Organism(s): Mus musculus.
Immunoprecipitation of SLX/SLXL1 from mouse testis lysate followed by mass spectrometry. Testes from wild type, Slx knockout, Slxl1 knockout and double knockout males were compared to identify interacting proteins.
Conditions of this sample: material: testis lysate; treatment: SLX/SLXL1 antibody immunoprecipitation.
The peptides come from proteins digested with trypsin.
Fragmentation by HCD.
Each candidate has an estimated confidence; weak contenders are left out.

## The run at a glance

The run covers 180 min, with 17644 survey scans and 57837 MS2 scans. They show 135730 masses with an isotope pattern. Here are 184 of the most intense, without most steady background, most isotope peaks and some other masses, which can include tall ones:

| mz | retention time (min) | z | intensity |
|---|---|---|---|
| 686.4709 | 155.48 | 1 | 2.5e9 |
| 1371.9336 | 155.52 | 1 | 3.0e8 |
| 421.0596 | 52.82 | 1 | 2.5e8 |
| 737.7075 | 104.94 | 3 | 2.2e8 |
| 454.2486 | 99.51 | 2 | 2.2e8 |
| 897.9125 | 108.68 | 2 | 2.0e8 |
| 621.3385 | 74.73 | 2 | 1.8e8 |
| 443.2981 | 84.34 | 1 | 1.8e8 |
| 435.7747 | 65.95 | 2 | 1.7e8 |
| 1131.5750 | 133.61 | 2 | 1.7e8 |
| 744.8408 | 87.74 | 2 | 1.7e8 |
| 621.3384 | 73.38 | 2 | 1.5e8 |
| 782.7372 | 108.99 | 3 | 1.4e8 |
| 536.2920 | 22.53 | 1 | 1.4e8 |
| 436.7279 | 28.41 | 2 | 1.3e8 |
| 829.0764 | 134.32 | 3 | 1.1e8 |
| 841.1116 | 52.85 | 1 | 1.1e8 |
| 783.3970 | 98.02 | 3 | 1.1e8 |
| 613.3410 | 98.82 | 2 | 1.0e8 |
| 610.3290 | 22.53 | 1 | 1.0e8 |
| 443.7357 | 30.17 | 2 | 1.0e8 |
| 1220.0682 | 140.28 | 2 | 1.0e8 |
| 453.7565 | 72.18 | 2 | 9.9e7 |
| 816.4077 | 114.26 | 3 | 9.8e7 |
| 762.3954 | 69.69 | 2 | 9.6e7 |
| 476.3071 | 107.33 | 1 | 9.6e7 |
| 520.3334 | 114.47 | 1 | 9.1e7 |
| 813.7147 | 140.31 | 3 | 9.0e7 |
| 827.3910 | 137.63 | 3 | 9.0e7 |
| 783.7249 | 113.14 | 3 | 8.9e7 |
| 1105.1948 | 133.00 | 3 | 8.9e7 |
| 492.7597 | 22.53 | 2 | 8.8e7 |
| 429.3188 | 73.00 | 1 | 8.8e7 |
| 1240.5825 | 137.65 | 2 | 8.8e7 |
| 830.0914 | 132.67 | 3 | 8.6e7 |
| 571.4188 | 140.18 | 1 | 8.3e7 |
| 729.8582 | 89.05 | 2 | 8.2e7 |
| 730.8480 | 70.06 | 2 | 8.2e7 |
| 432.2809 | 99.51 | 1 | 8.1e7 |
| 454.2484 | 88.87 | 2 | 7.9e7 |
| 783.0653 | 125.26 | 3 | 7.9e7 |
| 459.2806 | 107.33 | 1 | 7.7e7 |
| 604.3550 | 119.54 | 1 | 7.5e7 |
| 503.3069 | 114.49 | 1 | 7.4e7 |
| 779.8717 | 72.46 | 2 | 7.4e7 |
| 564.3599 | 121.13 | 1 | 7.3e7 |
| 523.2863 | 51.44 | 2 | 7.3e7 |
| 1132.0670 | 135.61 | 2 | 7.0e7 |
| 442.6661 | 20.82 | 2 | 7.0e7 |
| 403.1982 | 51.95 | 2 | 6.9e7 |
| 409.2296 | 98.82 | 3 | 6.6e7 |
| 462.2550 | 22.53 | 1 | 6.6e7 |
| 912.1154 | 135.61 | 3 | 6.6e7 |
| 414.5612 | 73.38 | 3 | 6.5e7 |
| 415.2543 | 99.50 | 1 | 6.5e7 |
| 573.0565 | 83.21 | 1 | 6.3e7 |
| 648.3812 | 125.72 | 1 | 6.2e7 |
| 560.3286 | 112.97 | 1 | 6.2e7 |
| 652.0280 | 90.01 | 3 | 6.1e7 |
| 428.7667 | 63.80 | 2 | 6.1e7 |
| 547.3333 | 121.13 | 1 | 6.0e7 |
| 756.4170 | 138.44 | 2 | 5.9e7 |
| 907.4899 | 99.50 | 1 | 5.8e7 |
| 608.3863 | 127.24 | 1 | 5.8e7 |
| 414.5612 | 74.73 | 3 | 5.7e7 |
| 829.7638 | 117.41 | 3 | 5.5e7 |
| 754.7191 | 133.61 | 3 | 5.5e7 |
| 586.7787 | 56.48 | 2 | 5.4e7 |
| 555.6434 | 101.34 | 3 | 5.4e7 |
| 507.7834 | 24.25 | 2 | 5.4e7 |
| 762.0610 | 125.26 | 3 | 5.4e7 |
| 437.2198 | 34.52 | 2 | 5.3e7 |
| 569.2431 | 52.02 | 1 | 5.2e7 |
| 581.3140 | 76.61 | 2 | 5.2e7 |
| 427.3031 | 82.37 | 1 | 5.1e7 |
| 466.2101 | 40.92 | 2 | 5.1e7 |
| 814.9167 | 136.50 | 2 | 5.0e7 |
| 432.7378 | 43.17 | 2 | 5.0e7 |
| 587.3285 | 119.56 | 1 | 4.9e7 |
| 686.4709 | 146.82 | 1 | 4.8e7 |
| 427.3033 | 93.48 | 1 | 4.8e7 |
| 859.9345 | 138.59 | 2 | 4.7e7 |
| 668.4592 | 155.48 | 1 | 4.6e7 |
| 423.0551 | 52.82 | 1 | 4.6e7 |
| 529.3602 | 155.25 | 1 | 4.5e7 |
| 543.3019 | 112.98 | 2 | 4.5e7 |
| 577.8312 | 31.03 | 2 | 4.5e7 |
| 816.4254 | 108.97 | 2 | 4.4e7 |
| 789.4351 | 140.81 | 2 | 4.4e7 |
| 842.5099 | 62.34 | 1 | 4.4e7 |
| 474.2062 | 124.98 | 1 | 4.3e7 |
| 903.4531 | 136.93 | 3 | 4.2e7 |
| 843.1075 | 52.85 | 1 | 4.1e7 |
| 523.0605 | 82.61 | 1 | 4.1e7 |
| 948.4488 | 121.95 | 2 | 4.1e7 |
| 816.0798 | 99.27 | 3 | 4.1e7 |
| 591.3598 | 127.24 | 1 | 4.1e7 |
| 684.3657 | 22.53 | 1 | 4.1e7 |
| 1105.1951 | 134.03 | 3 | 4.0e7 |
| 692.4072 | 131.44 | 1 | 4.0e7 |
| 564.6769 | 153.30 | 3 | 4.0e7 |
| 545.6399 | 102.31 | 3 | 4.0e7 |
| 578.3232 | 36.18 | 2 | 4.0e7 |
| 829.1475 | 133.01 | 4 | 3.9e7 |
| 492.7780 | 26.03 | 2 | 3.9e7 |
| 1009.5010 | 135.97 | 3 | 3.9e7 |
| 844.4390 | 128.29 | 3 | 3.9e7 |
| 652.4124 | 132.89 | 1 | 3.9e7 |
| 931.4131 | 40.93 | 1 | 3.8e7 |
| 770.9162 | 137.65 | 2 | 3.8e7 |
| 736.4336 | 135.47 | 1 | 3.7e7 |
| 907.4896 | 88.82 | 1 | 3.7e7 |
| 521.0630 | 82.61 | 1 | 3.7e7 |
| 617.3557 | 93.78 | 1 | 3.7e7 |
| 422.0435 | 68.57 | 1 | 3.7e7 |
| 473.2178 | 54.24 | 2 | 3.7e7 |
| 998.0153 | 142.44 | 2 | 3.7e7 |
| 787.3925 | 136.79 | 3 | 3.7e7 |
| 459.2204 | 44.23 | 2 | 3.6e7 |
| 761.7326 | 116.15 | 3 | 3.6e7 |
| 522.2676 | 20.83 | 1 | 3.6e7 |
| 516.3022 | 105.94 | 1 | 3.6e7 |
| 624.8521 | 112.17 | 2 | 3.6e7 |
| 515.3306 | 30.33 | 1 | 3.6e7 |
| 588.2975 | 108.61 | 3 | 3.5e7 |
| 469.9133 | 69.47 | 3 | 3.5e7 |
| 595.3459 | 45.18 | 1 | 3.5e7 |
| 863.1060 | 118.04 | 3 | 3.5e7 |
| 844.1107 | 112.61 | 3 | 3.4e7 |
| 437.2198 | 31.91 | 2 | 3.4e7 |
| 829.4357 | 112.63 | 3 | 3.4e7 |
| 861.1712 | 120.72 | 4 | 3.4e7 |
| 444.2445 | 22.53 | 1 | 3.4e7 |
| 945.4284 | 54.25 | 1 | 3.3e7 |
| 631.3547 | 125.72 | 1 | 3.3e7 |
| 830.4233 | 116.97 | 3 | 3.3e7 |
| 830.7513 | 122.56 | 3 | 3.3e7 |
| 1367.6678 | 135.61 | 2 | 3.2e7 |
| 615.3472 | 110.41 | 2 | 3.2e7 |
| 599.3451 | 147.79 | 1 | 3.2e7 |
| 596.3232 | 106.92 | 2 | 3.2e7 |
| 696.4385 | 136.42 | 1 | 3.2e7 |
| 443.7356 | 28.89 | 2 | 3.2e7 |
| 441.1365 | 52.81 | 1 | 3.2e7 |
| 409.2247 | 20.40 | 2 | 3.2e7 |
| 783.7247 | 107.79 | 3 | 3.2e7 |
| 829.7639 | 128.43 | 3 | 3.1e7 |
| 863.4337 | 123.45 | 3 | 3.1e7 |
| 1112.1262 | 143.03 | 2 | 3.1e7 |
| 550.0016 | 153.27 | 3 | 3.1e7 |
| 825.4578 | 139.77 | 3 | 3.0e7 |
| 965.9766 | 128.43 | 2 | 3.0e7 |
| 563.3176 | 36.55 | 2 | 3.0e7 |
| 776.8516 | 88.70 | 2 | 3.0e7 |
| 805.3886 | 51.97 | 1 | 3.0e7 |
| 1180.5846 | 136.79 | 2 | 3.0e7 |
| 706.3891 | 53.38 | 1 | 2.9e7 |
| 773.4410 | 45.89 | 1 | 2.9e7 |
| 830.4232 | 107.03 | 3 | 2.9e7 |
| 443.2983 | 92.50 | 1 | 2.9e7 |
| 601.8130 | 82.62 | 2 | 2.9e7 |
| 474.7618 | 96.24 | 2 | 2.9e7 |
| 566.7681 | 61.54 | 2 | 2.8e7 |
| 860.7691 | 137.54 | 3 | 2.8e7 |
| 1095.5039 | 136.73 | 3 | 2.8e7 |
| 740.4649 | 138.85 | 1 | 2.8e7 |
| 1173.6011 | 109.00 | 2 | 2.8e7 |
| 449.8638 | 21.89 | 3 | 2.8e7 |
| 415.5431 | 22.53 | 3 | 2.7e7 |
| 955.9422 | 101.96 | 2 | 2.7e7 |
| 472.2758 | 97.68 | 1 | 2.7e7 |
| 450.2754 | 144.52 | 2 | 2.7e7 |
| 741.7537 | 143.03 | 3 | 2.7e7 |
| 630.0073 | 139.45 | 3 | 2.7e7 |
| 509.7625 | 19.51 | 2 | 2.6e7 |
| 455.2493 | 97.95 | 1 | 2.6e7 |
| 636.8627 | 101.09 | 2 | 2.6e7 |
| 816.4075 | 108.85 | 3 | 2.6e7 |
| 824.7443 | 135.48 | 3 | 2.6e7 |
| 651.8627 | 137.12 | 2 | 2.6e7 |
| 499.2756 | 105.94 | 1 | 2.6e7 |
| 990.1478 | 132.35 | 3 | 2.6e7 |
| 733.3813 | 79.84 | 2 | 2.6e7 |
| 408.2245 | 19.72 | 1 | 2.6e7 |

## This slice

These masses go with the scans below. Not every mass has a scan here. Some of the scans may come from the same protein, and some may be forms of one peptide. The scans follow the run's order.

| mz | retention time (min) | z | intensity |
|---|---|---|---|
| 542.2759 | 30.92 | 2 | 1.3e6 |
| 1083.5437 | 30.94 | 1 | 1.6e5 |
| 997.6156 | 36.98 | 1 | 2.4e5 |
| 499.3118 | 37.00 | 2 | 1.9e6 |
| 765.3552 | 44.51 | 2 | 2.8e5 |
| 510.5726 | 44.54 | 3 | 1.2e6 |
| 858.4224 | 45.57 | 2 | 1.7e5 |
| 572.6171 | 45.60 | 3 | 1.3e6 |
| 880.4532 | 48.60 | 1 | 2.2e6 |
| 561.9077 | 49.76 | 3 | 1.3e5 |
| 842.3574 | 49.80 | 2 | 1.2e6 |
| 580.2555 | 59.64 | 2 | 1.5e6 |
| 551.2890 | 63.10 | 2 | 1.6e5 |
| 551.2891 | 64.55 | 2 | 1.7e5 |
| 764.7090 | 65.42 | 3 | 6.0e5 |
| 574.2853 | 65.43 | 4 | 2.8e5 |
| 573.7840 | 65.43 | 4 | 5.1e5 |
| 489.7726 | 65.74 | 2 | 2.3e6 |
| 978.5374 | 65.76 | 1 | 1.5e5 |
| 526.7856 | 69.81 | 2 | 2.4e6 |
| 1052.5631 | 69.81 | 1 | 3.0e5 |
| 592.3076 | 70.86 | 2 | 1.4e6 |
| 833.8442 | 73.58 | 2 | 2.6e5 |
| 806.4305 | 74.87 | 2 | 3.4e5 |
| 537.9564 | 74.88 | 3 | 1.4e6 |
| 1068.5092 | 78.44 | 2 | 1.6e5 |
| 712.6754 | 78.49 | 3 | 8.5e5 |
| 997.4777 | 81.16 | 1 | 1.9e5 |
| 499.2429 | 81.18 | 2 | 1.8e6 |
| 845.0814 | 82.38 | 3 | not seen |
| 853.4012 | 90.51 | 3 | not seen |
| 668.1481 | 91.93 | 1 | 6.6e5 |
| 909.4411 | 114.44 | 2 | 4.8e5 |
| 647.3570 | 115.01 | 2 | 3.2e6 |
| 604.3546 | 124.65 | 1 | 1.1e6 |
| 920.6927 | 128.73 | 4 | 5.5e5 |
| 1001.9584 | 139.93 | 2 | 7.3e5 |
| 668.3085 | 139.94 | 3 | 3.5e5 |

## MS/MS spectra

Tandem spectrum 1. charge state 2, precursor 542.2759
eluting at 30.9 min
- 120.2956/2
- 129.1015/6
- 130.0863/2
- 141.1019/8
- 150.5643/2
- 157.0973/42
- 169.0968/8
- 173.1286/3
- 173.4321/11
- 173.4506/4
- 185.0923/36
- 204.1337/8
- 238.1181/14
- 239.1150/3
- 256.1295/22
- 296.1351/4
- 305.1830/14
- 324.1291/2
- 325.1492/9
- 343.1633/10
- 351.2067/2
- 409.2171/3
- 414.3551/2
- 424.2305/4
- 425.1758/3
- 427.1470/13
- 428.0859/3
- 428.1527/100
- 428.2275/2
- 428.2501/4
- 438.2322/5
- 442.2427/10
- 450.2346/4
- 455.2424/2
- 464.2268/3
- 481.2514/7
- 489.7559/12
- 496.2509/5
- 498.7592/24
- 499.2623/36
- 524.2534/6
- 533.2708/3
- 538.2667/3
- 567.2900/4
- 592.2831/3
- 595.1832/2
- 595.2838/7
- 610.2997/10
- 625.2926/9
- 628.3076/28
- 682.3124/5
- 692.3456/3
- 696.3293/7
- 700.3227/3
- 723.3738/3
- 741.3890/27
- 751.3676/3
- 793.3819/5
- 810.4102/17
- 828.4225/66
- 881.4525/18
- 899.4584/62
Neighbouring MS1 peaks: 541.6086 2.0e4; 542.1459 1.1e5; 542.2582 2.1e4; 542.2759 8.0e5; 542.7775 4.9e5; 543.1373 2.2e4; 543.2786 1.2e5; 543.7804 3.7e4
Identified fragments: [(204.1337, "y2 +GK"), (305.1830, "y3 +T"), (442.2427, "y4 +H"), (499.2623, "y5 +G"), (628.3076, "y6 +E"), (741.3890, "y7 +L"), (828.4225, "y8 +S"), (899.4584, "y9 +A"), (450.2346, "y9^2+"), (498.7592, "y10^2+ +P"), (185.0923, "b2 +SP"), (256.1295, "b3 +A"), (343.1633, "b4 +S"), (129.1015, "y1-H2O"), (130.0863, "y1-NH3"), (424.2305, "y4-H2O"), (481.2514, "y5-H2O"), (610.2997, "y6-H2O"), (723.3738, "y7-H2O"), (810.4102, "y8-H2O"), (881.4525, "y9-H2O"), (489.7559, "y10-H2O^2+"), (238.1181, "b3-H2O"), (325.1492, "b4-H2O"), (438.2322, "b5-H2O"), (157.0973, "a2"), (533.2708, "precursor-H2O^2+"), (141.1019, "int. PA-CO"), (169.0968, "int. PA"), (239.1150, "int. HT"), (296.1351, "int. GHT"), (324.1291, "int. EGH"), (425.1758, "int. EGHT")]
Top hit: SPASLEGHTGK 99%
Protein: Serine/threonine-protein kinase Nek4 (Nek4, Q9Z1J2)

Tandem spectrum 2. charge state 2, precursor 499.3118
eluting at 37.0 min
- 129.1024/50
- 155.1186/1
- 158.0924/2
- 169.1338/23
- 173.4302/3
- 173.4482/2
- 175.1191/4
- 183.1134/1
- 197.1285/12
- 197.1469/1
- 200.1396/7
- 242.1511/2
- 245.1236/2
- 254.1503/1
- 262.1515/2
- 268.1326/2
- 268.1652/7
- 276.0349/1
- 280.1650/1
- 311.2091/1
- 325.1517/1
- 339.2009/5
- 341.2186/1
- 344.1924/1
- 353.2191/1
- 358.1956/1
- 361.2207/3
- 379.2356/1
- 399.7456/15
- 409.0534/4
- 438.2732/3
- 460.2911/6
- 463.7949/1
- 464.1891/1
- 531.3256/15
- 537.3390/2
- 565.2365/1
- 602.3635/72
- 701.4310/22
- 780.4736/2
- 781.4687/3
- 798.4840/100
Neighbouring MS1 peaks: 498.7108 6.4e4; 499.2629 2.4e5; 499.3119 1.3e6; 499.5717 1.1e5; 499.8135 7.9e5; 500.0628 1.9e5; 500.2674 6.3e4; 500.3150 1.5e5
Identified fragments: [(175.1191, "y1 +R"), (262.1515, "y2 +S"), (361.2207, "y3 +V"), (460.2911, "y4 +V"), (531.3256, "y5 +A"), (602.3635, "y6 +A"), (701.4310, "y7 +V"), (798.4840, "y8 +P"), (399.7456, "y8^2+"), (463.7949, "y9^2+ +K"), (200.1396, "b2 +AK"), (158.0924, "y1-NH3"), (245.1236, "y2-NH3"), (344.1924, "y3-NH3"), (780.4736, "y8-H2O"), (183.1134, "b2-NH3"), (280.1650, "b3-NH3"), (379.2356, "b4-NH3"), (169.1338, "int. PV-CO"), (197.1285, "int. PV"), (242.1511, "int. VAA"), (268.1652, "int. PVA"), (339.2009, "int. PVAA"), (341.2186, "int. VAAV"), (438.2732, "int. PVAAV"), (537.3390, "int. PVAAVV")]
Top hit: AKPVAAVVSR 99%
Protein: Serine/threonine-protein kinase Nek4 (Nek4, Q9Z1J2)

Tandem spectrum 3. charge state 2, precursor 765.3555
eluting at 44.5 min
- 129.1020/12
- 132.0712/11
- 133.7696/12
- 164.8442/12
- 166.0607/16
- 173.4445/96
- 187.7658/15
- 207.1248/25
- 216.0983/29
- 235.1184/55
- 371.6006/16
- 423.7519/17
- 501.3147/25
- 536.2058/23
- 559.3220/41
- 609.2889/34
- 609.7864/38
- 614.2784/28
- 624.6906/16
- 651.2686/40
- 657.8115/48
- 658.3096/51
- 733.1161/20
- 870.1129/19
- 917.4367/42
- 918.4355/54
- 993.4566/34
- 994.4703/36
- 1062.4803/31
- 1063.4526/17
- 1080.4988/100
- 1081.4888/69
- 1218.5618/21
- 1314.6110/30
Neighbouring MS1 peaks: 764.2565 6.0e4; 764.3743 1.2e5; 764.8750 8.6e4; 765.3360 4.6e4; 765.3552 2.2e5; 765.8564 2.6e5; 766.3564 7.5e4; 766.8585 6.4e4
Identified fragments: [(559.3220, "y5"), (993.4566, "y9"), (1080.4988, "y10 +S"), (609.2889, "y11^2+ +H"), (1314.6110, "y12 +P"), (657.8115, "y12^2+"), (216.0983, "b2 +SQ"), (1062.4803, "y10-H2O"), (609.7864, "y11^2+ 13C"), (658.3096, "y12^2+ 13C")]
Top hit: SQPHSSMSEPSLSR 90%
Protein: Serine/threonine-protein kinase Nek4 (Nek4, Q9Z1J2)

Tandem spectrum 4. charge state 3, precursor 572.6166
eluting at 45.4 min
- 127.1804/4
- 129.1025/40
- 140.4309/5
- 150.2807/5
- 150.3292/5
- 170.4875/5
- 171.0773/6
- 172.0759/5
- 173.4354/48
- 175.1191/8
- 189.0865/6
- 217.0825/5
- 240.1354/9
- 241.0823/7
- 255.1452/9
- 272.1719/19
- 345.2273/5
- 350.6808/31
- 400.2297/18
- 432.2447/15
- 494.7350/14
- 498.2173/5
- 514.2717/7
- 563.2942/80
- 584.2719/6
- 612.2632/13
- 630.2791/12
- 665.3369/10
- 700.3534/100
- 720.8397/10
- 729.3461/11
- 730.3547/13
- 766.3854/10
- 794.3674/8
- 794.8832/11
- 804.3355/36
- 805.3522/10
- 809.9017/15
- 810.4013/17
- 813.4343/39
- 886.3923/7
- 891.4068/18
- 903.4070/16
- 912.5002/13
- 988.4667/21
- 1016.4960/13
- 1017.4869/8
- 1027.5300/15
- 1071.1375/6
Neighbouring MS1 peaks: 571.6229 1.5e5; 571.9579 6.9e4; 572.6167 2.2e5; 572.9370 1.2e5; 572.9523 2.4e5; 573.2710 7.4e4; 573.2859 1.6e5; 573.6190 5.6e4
Identified fragments: [(175.1191, "y1 +R"), (272.1719, "y2 +P"), (400.2297, "y3 +Q"), (563.2942, "y4 +Y"), (700.3534, "y5 +H"), (350.6808, "y5^2+"), (813.4343, "y6 +I"), (912.5002, "y7 +V"), (1027.5300, "y8 +D"), (514.2717, "y8^2+"), (665.3369, "y11^2+ +SNT"), (794.3674, "y13^2+ +EE"), (804.3355, "b7"), (903.4070, "b8 +V"), (1016.4960, "b9 +I"), (255.1452, "y2-NH3"), (720.8397, "y12-H2O^2+"), (240.1354, "b2-H2O"), (886.3923, "b8-NH3"), (189.0865, "int. ES-CO"), (217.0825, "int. ES")]
Top hit: KEESNTDVIHYQPR 99%
Protein: Serine/threonine-protein kinase Nek4 (Nek4, Q9Z1J2)

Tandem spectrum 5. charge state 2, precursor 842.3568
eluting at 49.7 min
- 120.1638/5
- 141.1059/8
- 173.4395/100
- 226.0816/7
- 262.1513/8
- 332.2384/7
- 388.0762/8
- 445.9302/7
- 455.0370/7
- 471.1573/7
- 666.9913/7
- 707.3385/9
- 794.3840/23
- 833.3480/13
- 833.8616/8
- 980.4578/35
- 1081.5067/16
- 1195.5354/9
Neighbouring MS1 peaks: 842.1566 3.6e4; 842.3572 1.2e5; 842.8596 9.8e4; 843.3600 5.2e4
Identified fragments: [(262.1513, "y2 +SR"), (707.3385, "y6"), (794.3840, "y7 +S"), (980.4578, "y9 +GE"), (1081.5067, "y10 +T"), (1195.5354, "y11 +N"), (226.0816, "b2-H2O"), (471.1573, "b4-H2O"), (833.3480, "precursor-H2O^2+")]
Top hit: QDMNNTGESC[Carbamidomethyl]ATISR 90%
Protein: Serine/threonine-protein kinase Nek4 (Nek4, Q9Z1J2)

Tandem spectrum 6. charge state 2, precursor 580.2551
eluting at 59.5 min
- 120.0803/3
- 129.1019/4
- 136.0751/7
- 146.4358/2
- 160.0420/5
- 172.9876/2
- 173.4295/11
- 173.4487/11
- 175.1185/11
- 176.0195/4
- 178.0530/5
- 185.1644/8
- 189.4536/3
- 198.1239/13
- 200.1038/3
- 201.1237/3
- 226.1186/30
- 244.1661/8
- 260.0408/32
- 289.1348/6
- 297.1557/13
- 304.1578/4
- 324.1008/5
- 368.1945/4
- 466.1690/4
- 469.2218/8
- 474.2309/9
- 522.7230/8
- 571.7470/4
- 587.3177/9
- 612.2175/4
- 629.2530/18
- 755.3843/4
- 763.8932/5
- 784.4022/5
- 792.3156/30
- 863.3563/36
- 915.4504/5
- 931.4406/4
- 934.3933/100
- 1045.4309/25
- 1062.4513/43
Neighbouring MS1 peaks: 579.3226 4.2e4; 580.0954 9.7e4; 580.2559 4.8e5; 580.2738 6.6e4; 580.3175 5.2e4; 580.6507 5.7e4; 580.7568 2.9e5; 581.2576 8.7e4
Identified fragments: [(175.1185, "y1 +R"), (469.2218, "y3 +YM"), (629.2530, "y4 +C[Carbamidomethyl]"), (792.3156, "y5 +Y"), (863.3563, "y6 +A"), (934.3933, "y7 +A"), (1062.4513, "y8 +Q"), (226.1186, "b2 +PQ"), (297.1557, "b3 +A"), (368.1945, "b4 +A"), (289.1348, "y2-NH3"), (1045.4309, "y8-NH3"), (198.1239, "a2"), (571.7470, "precursor-NH3^2+"), (200.1038, "int. QA"), (324.1008, "int. YC[Carbamidomethyl]"), (136.0751, "immonium Y")]
Top hit: PQAAYC[Carbamidomethyl]YMR 99%
Protein: Serine/threonine-protein kinase Nek4 (Nek4, Q9Z1J2)

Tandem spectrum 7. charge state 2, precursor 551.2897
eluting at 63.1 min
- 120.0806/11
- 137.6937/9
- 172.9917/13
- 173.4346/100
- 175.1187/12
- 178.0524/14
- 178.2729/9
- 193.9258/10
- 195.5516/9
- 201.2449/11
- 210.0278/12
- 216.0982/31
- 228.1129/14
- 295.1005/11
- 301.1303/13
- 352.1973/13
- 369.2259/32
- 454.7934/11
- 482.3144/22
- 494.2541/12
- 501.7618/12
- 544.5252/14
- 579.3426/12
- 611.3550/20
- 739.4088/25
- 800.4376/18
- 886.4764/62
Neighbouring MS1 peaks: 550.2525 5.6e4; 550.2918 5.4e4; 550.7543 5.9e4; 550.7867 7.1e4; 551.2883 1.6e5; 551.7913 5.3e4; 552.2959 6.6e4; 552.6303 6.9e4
Identified fragments: [(175.1187, "y1 +R"), (369.2259, "y3 +PP"), (482.3144, "y4 +L"), (611.3550, "y5 +E"), (739.4088, "y6 +Q"), (886.4764, "y7 +F"), (216.0982, "b2 +SQ"), (352.1973, "y3-NH3"), (120.0806, "immonium F")]
Top hit: SQFQELPPR 99%
Protein: Serine/threonine-protein kinase Nek4 (Nek4, Q9Z1J2)

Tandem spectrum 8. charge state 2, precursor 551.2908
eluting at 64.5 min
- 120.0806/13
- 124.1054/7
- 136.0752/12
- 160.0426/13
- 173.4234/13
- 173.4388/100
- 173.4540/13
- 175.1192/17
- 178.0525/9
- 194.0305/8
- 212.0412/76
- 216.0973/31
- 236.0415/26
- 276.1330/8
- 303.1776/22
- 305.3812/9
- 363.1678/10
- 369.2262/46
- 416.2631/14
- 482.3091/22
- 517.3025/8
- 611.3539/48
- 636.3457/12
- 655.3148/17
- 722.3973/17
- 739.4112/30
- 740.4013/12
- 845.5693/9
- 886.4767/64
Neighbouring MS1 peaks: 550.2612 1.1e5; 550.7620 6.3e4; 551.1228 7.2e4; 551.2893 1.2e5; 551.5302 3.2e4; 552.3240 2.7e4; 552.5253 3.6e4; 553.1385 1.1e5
The same precursor as scan 7. The peaks in common include that scan's b2, y1, y3, y4, y5, y6 and y7.
Identified fragments: [(175.1192, "y1 +R"), (369.2262, "y3 +PP"), (482.3091, "y4 +L"), (611.3539, "y5 +E"), (739.4112, "y6 +Q"), (886.4767, "y7 +F"), (216.0973, "b2 +SQ"), (363.1678, "b3 +F"), (722.3973, "y6-NH3"), (276.1330, "int. QF"), (120.0806, "immonium F")]
Top hit: SQFQELPPR 99%
Protein: Serine/threonine-protein kinase Nek4 (Nek4, Q9Z1J2)

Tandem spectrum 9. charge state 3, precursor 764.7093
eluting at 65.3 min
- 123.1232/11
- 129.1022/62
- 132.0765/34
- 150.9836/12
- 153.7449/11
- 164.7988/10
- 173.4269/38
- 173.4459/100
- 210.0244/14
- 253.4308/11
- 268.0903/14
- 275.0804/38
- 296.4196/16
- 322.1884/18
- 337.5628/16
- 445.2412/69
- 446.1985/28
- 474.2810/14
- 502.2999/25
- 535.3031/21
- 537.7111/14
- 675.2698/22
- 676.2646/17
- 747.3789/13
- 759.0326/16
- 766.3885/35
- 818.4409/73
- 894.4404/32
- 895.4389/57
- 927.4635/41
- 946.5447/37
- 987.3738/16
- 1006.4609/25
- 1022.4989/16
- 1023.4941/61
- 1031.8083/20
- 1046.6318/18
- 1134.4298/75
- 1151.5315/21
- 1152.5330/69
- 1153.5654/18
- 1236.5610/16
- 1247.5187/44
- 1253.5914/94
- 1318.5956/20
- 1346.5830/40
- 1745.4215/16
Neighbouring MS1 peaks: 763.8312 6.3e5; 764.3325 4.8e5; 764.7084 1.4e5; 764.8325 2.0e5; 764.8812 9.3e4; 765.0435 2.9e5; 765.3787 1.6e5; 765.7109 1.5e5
Identified fragments: [(445.2412, "y4"), (818.4409, "y7 +PLY"), (946.5447, "y8 +K"), (446.1985, "b4"), (675.2698, "b7 +GGD"), (1134.4298, "b12"), (1247.5187, "b13 +L"), (1346.5830, "b14 +V"), (129.1022, "y1-H2O"), (987.3738, "b11-H2O"), (1318.5956, "a14"), (759.0326, "precursor-NH3^3+"), (502.2999, "int. KPLY")]
Top hit: RSSDGGDGEGSELVKPLYPSNK 90%
Protein: Serine/threonine-protein kinase Nek4 (Nek4, Q9Z1J2)

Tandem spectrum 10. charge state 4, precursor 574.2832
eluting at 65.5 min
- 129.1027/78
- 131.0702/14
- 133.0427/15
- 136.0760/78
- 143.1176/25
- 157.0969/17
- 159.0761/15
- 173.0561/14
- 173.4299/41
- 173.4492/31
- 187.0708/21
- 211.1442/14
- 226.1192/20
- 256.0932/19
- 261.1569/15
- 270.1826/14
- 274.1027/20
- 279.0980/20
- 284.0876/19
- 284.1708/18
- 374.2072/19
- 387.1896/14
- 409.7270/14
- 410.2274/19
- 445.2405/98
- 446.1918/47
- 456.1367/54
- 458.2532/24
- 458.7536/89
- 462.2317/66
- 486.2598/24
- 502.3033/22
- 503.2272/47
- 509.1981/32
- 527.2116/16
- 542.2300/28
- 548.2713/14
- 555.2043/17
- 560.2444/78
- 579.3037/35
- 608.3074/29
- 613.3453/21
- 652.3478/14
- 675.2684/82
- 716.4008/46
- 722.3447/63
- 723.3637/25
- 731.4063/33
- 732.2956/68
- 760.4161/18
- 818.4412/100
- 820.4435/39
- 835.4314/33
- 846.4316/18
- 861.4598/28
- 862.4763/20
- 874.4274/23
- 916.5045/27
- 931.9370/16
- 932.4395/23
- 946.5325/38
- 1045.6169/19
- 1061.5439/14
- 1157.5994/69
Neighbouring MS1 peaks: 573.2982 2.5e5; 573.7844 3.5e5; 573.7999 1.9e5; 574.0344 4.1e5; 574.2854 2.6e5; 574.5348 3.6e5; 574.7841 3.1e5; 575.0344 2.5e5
Identified fragments: [(261.1569, "y2 +NK"), (445.2405, "y4 +PS"), (608.3074, "y5 +Y"), (818.4412, "y7 +PL"), (409.7270, "y7^2+"), (946.5325, "y8 +K"), (1045.6169, "y9 +V"), (716.4008, "y13^2+"), (446.1918, "b4"), (503.2272, "b5 +G"), (560.2444, "b6 +G"), (675.2684, "b7 +D"), (732.2956, "b8 +G"), (129.1027, "y1-H2O"), (542.2300, "b6-H2O"), (256.0932, "int. EGS-H2O"), (274.1027, "int. EGS"), (374.2072, "int. PLY"), (387.1896, "int. GSEL"), (502.3033, "int. KPLY"), (136.0760, "immonium Y"), (410.2274, "y7^2+ 13C")]
Top hit: RSSDGGDGEGSELVKPLYPSNK isolated at M+2 99%
Protein: Serine/threonine-protein kinase Nek4 (Nek4, Q9Z1J2)

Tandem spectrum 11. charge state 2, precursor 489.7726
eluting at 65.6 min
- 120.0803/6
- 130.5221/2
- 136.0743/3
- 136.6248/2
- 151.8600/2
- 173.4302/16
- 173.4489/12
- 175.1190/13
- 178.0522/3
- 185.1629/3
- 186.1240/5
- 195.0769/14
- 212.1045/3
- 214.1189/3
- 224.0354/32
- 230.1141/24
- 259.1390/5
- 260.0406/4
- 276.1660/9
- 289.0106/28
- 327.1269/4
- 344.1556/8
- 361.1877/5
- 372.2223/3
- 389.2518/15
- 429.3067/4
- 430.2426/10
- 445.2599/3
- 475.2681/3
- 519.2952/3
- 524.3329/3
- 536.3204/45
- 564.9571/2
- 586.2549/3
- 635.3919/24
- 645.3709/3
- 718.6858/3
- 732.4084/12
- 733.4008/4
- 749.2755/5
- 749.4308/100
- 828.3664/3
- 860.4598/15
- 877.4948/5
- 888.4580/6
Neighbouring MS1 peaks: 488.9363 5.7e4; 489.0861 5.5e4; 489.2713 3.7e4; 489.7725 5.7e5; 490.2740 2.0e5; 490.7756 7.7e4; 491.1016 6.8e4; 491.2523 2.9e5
Identified fragments: [(175.1190, "y1 +R"), (276.1660, "y2 +T"), (389.2518, "y3 +L"), (536.3204, "y4 +F"), (635.3919, "y5 +V"), (749.4308, "y6 +N"), (877.4948, "y7 +Q"), (230.1141, "b2 +TQ"), (344.1556, "b3 +N"), (259.1390, "y2-NH3"), (372.2223, "y3-NH3"), (519.2952, "y4-NH3"), (732.4084, "y6-NH3"), (860.4598, "y7-NH3"), (430.2426, "y7-H2O^2+"), (212.1045, "b2-H2O"), (327.1269, "b3-NH3"), (186.1240, "int. NV-CO"), (214.1189, "int. NV"), (361.1877, "int. NVF"), (120.0803, "immonium F")]
Top hit: TQNVFLTR 99%
Protein: Serine/threonine-protein kinase Nek4 (Nek4, Q9Z1J2)

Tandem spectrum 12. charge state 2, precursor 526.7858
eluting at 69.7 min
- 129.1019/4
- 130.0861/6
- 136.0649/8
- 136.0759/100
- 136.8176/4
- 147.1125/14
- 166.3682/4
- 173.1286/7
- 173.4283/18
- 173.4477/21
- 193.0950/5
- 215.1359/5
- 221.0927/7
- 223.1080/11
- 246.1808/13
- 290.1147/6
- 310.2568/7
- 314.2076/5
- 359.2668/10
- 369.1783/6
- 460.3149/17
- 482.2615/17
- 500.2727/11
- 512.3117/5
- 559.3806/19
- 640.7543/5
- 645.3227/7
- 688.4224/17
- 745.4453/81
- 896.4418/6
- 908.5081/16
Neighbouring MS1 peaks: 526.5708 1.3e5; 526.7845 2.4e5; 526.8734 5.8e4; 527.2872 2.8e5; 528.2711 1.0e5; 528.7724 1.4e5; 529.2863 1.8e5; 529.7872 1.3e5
Identified fragments: [(147.1125, "y1 +K"), (246.1808, "y2 +V"), (359.2668, "y3 +L"), (460.3149, "y4 +T"), (559.3806, "y5 +V"), (688.4224, "y6 +E"), (745.4453, "y7 +G"), (908.5081, "y8 +Y"), (129.1019, "y1-H2O"), (130.0861, "y1-NH3"), (290.1147, "b3-H2O"), (193.0950, "int. YG-CO"), (221.0927, "int. YG"), (314.2076, "int. VTL"), (136.0759, "immonium Y")]
Top hit: GSYGEVTLVK 99%
Protein: Serine/threonine-protein kinase Nek4 (Nek4, Q9Z1J2)

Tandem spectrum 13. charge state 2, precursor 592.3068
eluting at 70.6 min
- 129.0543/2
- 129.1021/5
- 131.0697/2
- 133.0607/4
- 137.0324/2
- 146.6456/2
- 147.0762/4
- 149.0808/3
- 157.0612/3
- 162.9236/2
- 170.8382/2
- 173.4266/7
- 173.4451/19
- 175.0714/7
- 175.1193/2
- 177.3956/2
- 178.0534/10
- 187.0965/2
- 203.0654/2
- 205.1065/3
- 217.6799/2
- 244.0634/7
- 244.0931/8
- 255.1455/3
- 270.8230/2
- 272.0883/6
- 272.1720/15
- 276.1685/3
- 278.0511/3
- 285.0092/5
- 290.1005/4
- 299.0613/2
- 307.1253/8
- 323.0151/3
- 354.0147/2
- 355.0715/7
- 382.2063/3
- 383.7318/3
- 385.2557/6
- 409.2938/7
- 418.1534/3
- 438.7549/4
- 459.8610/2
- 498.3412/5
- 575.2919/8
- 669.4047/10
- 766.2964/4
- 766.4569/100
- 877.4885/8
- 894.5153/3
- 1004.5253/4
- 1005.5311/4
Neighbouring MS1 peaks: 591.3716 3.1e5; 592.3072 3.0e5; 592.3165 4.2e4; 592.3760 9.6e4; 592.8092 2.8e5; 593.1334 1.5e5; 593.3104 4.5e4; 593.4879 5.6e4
Identified fragments: [(175.1193, "y1 +R"), (272.1720, "y2 +P"), (385.2557, "y3 +L"), (498.3412, "y4 +L"), (669.4047, "y6 +GN"), (766.4569, "y7 +P"), (383.7318, "y7^2+"), (894.5153, "y8 +Q"), (175.0714, "b2 +SS"), (290.1005, "b3 +D"), (418.1534, "b4 +Q"), (255.1455, "y2-NH3"), (877.4885, "y8-NH3"), (157.0612, "b2-H2O"), (272.0883, "b3-H2O"), (147.0762, "a2"), (203.0654, "int. SD"), (244.0931, "int. DQ"), (382.2063, "int. PGNL")]
Top hit: SSDQPGNLLPR 99%
Protein: Serine/threonine-protein kinase Nek4 (Nek4, Q9Z1J2)

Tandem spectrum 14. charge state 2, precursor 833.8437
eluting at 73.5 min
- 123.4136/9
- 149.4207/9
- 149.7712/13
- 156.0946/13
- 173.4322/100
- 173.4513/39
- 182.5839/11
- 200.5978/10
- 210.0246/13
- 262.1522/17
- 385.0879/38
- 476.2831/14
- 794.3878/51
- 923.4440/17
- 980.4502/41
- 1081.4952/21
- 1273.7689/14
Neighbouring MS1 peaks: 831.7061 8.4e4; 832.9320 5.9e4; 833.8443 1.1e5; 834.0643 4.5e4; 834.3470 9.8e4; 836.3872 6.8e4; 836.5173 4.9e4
Against scan 5, this peptide measures about 17.03 Da lighter. The peaks in common include that scan's y2, y7, y9 and y10.
Identified fragments: [(262.1522, "y2 +SR"), (476.2831, "y4 +TI"), (794.3878, "y7 +SC[Carbamidomethyl]A"), (980.4502, "y9 +GE"), (1081.4952, "y10 +T")]
Top hit: [Gln->pyro-Glu]-QDMNNTGESC[Carbamidomethyl]ATISR 90%
Protein: Serine/threonine-protein kinase Nek4 (Nek4, Q9Z1J2)

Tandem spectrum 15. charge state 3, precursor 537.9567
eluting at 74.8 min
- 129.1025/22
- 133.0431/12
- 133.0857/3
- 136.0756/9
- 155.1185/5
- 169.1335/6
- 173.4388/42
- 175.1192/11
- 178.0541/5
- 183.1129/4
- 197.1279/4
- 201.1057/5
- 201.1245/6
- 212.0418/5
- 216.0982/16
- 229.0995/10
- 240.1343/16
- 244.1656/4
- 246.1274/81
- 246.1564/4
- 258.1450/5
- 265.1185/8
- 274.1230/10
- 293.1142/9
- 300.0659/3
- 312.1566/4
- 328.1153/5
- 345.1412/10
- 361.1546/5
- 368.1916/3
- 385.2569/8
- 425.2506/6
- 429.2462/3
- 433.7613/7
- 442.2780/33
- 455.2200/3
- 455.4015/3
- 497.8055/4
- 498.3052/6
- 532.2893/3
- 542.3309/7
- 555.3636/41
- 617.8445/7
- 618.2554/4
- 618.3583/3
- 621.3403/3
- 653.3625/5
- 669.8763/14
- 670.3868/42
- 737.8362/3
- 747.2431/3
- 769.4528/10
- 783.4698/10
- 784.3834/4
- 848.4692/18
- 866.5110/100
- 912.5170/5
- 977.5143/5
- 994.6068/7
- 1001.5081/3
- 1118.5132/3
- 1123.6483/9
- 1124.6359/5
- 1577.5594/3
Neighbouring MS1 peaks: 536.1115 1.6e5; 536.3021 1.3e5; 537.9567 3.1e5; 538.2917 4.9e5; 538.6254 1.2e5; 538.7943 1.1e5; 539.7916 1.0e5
Identified fragments: [(175.1192, "y1 +R"), (385.2569, "y3 +PL"), (442.2780, "y4 +G"), (555.3636, "y5 +I"), (670.3868, "y6 +D"), (769.4528, "y7 +V"), (866.5110, "y8 +P"), (433.7613, "y8^2+"), (994.6068, "y9 +K"), (497.8055, "y9^2+"), (1123.6483, "y10 +E"), (669.8763, "y12^2+ +SQ"), (274.1230, "b2 +C[Carbamidomethyl]L"), (361.1546, "b3 +S"), (618.2554, "b5 +QE"), (425.2506, "y4-NH3"), (653.3625, "y6-NH3"), (617.8445, "y11-NH3^2+"), (133.0431, "a1"), (246.1274, "a2"), (169.1335, "int. PV-CO"), (183.1129, "int. LS-H2O"), (197.1279, "int. PV"), (201.1245, "int. LS"), (216.0982, "int. SQ"), (240.1343, "int. EK-H2O"), (258.1450, "int. EK"), (312.1566, "int. PVD"), (345.1412, "int. SQE")]
Top hit: C[Carbamidomethyl]LSQEKPVDIGPLR 99%
Protein: Serine/threonine-protein kinase Nek4 (Nek4, Q9Z1J2)
Another precursor seems to contribute: YELQLANPK, 2+, precursor 538.29. Ions: y2 244.1656, b2 293.1142, y4 429.2462, y5 542.3309, y7 783.4698, y8 912.5170

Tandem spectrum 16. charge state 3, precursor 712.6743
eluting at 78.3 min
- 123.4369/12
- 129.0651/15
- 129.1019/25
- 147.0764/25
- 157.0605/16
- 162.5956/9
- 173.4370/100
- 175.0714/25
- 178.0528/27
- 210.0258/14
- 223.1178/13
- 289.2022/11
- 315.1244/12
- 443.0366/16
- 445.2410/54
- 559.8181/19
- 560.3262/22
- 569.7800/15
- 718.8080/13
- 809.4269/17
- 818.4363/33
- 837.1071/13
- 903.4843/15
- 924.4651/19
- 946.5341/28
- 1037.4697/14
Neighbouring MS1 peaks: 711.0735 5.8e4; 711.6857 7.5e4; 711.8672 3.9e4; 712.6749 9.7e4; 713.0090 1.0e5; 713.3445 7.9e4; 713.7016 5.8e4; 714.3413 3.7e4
Against scan 9, this peptide measures about 156.11 Da lighter. The peaks in common include scan 9's y4, y7 and y8.
Identified fragments: [(445.2410, "y4"), (818.4363, "y7 +PLY"), (946.5341, "y8 +K"), (809.4269, "y15^2+"), (175.0714, "b2 +SS"), (129.1019, "y1-H2O"), (157.0605, "b2-H2O"), (147.0764, "a2")]
Top hit: SSDGGDGEGSELVKPLYPSNK 90%
Protein: Serine/threonine-protein kinase Nek4 (Nek4, Q9Z1J2)

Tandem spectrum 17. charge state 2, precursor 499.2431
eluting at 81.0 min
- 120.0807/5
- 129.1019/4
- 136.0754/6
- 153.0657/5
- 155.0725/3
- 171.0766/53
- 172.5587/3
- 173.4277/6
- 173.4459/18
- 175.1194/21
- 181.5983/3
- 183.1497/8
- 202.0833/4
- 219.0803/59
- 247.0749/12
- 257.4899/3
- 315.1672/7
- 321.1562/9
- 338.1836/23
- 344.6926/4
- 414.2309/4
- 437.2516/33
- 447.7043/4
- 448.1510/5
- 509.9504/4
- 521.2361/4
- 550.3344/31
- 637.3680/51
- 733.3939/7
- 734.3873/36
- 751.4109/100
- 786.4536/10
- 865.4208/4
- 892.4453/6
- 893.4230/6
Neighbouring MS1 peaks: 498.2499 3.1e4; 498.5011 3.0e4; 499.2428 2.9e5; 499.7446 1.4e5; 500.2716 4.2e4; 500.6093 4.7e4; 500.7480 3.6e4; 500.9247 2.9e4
Identified fragments: [(175.1194, "y1 +R"), (338.1836, "y2 +Y"), (437.2516, "y3 +V"), (550.3344, "y4 +L"), (637.3680, "y5 +S"), (751.4109, "y6 +N"), (247.0749, "b2 +DM"), (448.1510, "b4 +NS"), (321.1562, "y2-NH3"), (733.3939, "y6-H2O"), (734.3873, "y6-NH3"), (865.4208, "y7-NH3"), (219.0803, "a2"), (202.0833, "int. NS"), (315.1672, "int. NSL"), (136.0754, "immonium Y")]
Top hit: DMNSLVYR 99%
Protein: Serine/threonine-protein kinase Nek4 (Nek4, Q9Z1J2)

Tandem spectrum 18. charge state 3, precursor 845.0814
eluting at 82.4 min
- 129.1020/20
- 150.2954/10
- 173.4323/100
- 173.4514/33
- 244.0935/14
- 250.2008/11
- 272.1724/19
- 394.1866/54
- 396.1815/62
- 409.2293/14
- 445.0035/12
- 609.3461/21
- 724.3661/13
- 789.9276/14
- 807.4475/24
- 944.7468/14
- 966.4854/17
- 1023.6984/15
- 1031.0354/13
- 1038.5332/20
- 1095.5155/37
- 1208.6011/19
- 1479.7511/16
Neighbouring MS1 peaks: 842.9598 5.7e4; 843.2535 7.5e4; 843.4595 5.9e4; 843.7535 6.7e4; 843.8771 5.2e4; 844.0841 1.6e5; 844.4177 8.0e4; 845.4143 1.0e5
Identified fragments: [(272.1724, "y2 +PR"), (409.2293, "y3 +H"), (609.3461, "y5 +SI"), (724.3661, "y6 +D"), (966.4854, "y8 +NQ"), (1095.5155, "y9 +E"), (1208.6011, "y10 +I"), (1479.7511, "y13 +TGI"), (789.9276, "y14^2+ +V"), (244.0935, "b2 +DQ")]
Top hit: DQKPDQDQVTGIIENQDSIHPR 90%
Protein: Serine/threonine-protein kinase Nek4 (Nek4, Q9Z1J2)

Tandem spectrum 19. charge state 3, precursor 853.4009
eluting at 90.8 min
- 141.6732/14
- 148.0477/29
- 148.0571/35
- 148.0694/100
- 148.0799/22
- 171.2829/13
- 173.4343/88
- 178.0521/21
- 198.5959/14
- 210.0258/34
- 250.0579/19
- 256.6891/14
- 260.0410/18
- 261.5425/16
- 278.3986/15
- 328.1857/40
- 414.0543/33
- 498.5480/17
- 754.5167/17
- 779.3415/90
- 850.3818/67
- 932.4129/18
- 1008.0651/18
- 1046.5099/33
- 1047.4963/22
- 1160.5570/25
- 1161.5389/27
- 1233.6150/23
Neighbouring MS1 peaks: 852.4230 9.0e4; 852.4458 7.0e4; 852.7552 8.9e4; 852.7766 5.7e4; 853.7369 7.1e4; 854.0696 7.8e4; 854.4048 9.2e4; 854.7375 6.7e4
Identified fragments: [(779.3415, "y7"), (850.3818, "y8 +A"), (1046.5099, "y10 +PV"), (1160.5570, "y12 +GG"), (328.1857, "b3 +VDI"), (932.4129, "y9-NH3")]
Top hit: VDIIATQQNDGN[Deamidated]QGGPVAGC[Carbamidomethyl]VNSSR 20% or VDIIATQQN[Deamidated]DGNQGGPVAGC[Carbamidomethyl]VNSSR 20% or VDIIATQQNDGNQ[Deamidated]GGPVAGC[Carbamidomethyl]VNSSR 5% or VDIIATQ[Deamidated]QNDGNQGGPVAGC[Carbamidomethyl]VNSSR 5%
Protein: Serine/threonine-protein kinase Nek4 (Nek4, Q9Z1J2), if the peptide is right

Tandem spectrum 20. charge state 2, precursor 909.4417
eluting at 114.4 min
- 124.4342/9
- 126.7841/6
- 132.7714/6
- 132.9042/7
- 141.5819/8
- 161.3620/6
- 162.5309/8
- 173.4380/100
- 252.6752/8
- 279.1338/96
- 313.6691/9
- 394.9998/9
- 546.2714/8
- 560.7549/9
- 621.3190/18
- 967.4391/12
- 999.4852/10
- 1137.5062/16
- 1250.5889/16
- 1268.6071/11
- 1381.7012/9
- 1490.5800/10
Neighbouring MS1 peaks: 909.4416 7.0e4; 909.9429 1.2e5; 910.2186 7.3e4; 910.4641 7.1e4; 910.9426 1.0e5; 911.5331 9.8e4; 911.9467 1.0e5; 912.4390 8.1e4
Identified fragments: [(279.1338, "y2 +PY"), (967.4391, "b9"), (1268.6071, "b12 +STL"), (1381.7012, "b13 +I"), (1137.5062, "b11-H2O"), (1250.5889, "b12-H2O")]
Top hit: VLENHGDMASTLIGTPY 90%
Protein: Serine/threonine-protein kinase Nek4 (Nek4, Q9Z1J2)

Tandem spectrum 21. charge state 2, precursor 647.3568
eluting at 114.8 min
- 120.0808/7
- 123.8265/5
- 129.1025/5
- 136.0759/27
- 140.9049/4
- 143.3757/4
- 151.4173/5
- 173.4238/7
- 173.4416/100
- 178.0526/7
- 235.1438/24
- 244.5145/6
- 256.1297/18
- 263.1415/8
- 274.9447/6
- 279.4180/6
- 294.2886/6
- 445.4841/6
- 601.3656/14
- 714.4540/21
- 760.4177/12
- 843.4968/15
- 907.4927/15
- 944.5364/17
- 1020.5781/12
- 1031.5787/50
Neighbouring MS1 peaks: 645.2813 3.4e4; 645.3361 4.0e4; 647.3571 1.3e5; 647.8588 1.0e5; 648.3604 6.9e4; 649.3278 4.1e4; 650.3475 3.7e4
Identified fragments: [(601.3656, "y5"), (714.4540, "y6 +L"), (843.4968, "y7 +E"), (944.5364, "y8 +T"), (1031.5787, "y9 +S"), (263.1415, "b2 +VY"), (235.1438, "a2"), (136.0759, "immonium Y")]
Top hit: VYSTELAELIR 99%
Protein: Serine/threonine-protein kinase Nek4 (Nek4, Q9Z1J2)

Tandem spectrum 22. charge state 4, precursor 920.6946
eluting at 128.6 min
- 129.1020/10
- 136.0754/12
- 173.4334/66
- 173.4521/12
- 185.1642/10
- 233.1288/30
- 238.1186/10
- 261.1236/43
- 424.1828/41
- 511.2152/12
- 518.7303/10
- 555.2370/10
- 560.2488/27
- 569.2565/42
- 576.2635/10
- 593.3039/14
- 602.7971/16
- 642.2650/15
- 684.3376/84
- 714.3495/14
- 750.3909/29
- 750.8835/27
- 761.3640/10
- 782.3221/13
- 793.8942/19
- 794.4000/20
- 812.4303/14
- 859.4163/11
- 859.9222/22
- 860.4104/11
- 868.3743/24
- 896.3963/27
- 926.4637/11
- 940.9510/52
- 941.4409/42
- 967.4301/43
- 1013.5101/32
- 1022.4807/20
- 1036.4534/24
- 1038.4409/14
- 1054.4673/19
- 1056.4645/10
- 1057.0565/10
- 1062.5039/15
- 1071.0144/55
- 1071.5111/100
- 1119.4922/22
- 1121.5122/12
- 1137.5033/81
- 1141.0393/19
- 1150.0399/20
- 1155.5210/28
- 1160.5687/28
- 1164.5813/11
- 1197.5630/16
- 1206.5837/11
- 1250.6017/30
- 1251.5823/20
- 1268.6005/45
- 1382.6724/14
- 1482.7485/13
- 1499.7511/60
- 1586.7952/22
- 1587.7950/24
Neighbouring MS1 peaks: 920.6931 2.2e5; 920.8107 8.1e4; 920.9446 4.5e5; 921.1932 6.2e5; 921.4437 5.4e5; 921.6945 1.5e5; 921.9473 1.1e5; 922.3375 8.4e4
Identified fragments: [(684.3376, "y5"), (812.4303, "y6 +K"), (926.4637, "y7 +N"), (1013.5101, "y8 +S"), (1160.5687, "y9 +F"), (1499.7511, "y12 +PEL"), (750.3909, "y12^2+"), (1586.7952, "y13 +S"), (793.8942, "y13^2+"), (859.4163, "y14^2+ +M"), (940.9510, "y15^2+ +Y"), (1022.4807, "y16^2+ +Y"), (1071.0144, "y17^2+ +P"), (714.3495, "y17^3+"), (1121.5122, "y18^2+ +T"), (1150.0399, "y19^2+ +G"), (1206.5837, "y20^2+ +I"), (593.3039, "b5"), (896.3963, "b8 +GDM"), (967.4301, "b9 +A"), (1054.4673, "b10 +S"), (1155.5210, "b11 +T"), (1268.6005, "b12 +L"), (129.1020, "y1-H2O"), (1482.7485, "y12-NH3"), (1062.5039, "y17-NH3^2+"), (1141.0393, "y19-H2O^2+"), (1197.5630, "y20-H2O^2+"), (1036.4534, "b10-H2O"), (518.7303, "b10-H2O^2+"), (1137.5033, "b11-H2O"), (569.2565, "b11-H2O^2+"), (1250.6017, "b12-H2O"), (1251.5823, "b12-NH3"), (761.3640, "b15-H2O^2+"), (185.1642, "a2"), (233.1288, "int. PY-CO"), (261.1236, "int. PY"), (136.0754, "immonium Y"), (794.4000, "y13^2+ 13C"), (859.9222, "y14^2+ 13C"), (1071.5111, "y17^2+ 13C"), (1587.7950, "y13 13C")]
Top hit: VLENHGDMASTLIGTPYYMSPELFSNKPYNYK 99%
Protein: Serine/threonine-protein kinase Nek4 (Nek4, Q9Z1J2)

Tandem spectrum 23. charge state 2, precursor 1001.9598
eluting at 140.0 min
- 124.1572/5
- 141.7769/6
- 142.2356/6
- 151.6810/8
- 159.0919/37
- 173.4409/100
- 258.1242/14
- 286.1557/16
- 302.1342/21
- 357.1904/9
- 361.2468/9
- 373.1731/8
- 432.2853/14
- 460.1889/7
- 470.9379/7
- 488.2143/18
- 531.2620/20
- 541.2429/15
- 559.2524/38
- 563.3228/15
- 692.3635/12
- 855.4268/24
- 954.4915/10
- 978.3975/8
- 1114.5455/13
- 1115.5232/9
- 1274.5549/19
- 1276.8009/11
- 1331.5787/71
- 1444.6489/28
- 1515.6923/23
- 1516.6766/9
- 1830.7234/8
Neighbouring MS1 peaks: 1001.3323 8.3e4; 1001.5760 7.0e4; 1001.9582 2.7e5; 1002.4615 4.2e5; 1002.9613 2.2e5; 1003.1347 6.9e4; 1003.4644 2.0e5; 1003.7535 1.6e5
Identified fragments: [(361.2468, "y3 +TLK"), (432.2853, "y4 +A"), (563.3228, "y5 +M"), (692.3635, "y6 +E"), (855.4268, "y7 +Y"), (954.4915, "y8 +V"), (1274.5549, "y10 +C[Carbamidomethyl]C[Carbamidomethyl]"), (1331.5787, "y11 +G"), (1444.6489, "y12 +L"), (1515.6923, "y13 +A"), (302.1342, "b3 +SDV"), (488.2143, "b4 +W"), (559.2524, "b5 +A"), (541.2429, "b5-H2O"), (258.1242, "int. WA"), (286.1557, "int. VW"), (357.1904, "int. VWA"), (159.0919, "immonium W")]
Top hit: SDVWALGC[Carbamidomethyl]C[Carbamidomethyl]VYEMATLK 99%
Protein: Serine/threonine-protein kinase Nek4 (Nek4, Q9Z1J2)

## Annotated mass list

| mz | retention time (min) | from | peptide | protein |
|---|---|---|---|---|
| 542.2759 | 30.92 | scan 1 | SPASLEGHTGK | Nek4 |
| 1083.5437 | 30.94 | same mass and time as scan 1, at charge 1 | SPASLEGHTGK | Nek4 |
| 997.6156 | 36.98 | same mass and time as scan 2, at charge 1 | AKPVAAVVSR | Nek4 |
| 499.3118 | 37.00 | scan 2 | AKPVAAVVSR | Nek4 |
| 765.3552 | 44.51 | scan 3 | SQPHSSMSEPSLSR | Nek4 |
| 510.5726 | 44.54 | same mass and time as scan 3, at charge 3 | SQPHSSMSEPSLSR | Nek4 |
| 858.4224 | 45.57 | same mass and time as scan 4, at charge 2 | KEESNTDVIHYQPR | Nek4 |
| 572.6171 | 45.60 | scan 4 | KEESNTDVIHYQPR | Nek4 |
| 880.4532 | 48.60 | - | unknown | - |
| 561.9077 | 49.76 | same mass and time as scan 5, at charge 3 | QDMNNTGESC[Carbamidomethyl]ATISR | Nek4 |
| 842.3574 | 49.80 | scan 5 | QDMNNTGESC[Carbamidomethyl]ATISR | Nek4 |
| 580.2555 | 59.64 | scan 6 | PQAAYC[Carbamidomethyl]YMR | Nek4 |
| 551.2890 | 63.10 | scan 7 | SQFQELPPR | Nek4 |
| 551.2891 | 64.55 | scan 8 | SQFQELPPR | Nek4 |
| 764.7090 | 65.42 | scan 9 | RSSDGGDGEGSELVKPLYPSNK | Nek4 |
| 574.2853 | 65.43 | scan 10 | RSSDGGDGEGSELVKPLYPSNK isolated at M+2 | Nek4 |
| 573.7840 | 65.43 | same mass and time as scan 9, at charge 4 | RSSDGGDGEGSELVKPLYPSNK | Nek4 |
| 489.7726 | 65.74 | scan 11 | TQNVFLTR | Nek4 |
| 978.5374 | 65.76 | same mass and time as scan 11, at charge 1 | TQNVFLTR | Nek4 |
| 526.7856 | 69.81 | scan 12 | GSYGEVTLVK | Nek4 |
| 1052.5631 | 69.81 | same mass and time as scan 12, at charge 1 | GSYGEVTLVK | Nek4 |
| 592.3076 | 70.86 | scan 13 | SSDQPGNLLPR | Nek4 |
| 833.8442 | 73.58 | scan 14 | [Gln->pyro-Glu]-QDMNNTGESC[Carbamidomethyl]ATISR | Nek4 |
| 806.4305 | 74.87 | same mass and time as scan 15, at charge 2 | C[Carbamidomethyl]LSQEKPVDIGPLR | Nek4 |
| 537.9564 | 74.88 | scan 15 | C[Carbamidomethyl]LSQEKPVDIGPLR | Nek4 |
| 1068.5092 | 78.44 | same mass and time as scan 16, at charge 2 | SSDGGDGEGSELVKPLYPSNK | Nek4 |
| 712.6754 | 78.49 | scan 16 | SSDGGDGEGSELVKPLYPSNK | Nek4 |
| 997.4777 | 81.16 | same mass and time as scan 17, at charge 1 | DMNSLVYR | Nek4 |
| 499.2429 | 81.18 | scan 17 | DMNSLVYR | Nek4 |
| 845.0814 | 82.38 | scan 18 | DQKPDQDQVTGIIENQDSIHPR | Nek4 |
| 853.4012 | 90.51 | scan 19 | VDIIATQQNDGN[Deamidated]QGGPVAGC[Carbamidomethyl]VNSSR (only a guess) | Nek4, if the peptide is right |
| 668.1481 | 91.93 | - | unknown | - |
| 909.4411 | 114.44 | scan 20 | VLENHGDMASTLIGTPY | Nek4 |
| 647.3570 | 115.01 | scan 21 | VYSTELAELIR | Nek4 |
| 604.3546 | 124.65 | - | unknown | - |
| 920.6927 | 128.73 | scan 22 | VLENHGDMASTLIGTPYYMSPELFSNKPYNYK | Nek4 |
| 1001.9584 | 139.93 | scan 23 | SDVWALGC[Carbamidomethyl]C[Carbamidomethyl]VYEMATLK | Nek4 |
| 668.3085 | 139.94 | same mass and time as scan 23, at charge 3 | SDVWALGC[Carbamidomethyl]C[Carbamidomethyl]VYEMATLK | Nek4 |

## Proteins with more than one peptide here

- Scans 1, 2, 3, 4, 5, 6, 7, 8, 9, 10, 11, 12, 13, 14, 15, 16, 17, 18, 20, 21, 22 and 23: 19 peptides of Serine/threonine-protein kinase Nek4 (Nek4, Q9Z1J2). These scans cover residues 2-10, 15-24, 134-141, 155-203, 210-217, 229-239, 288-311, 326-365, 417-485 and 502-510 of its 792 residues. Scan 19 may belong here too.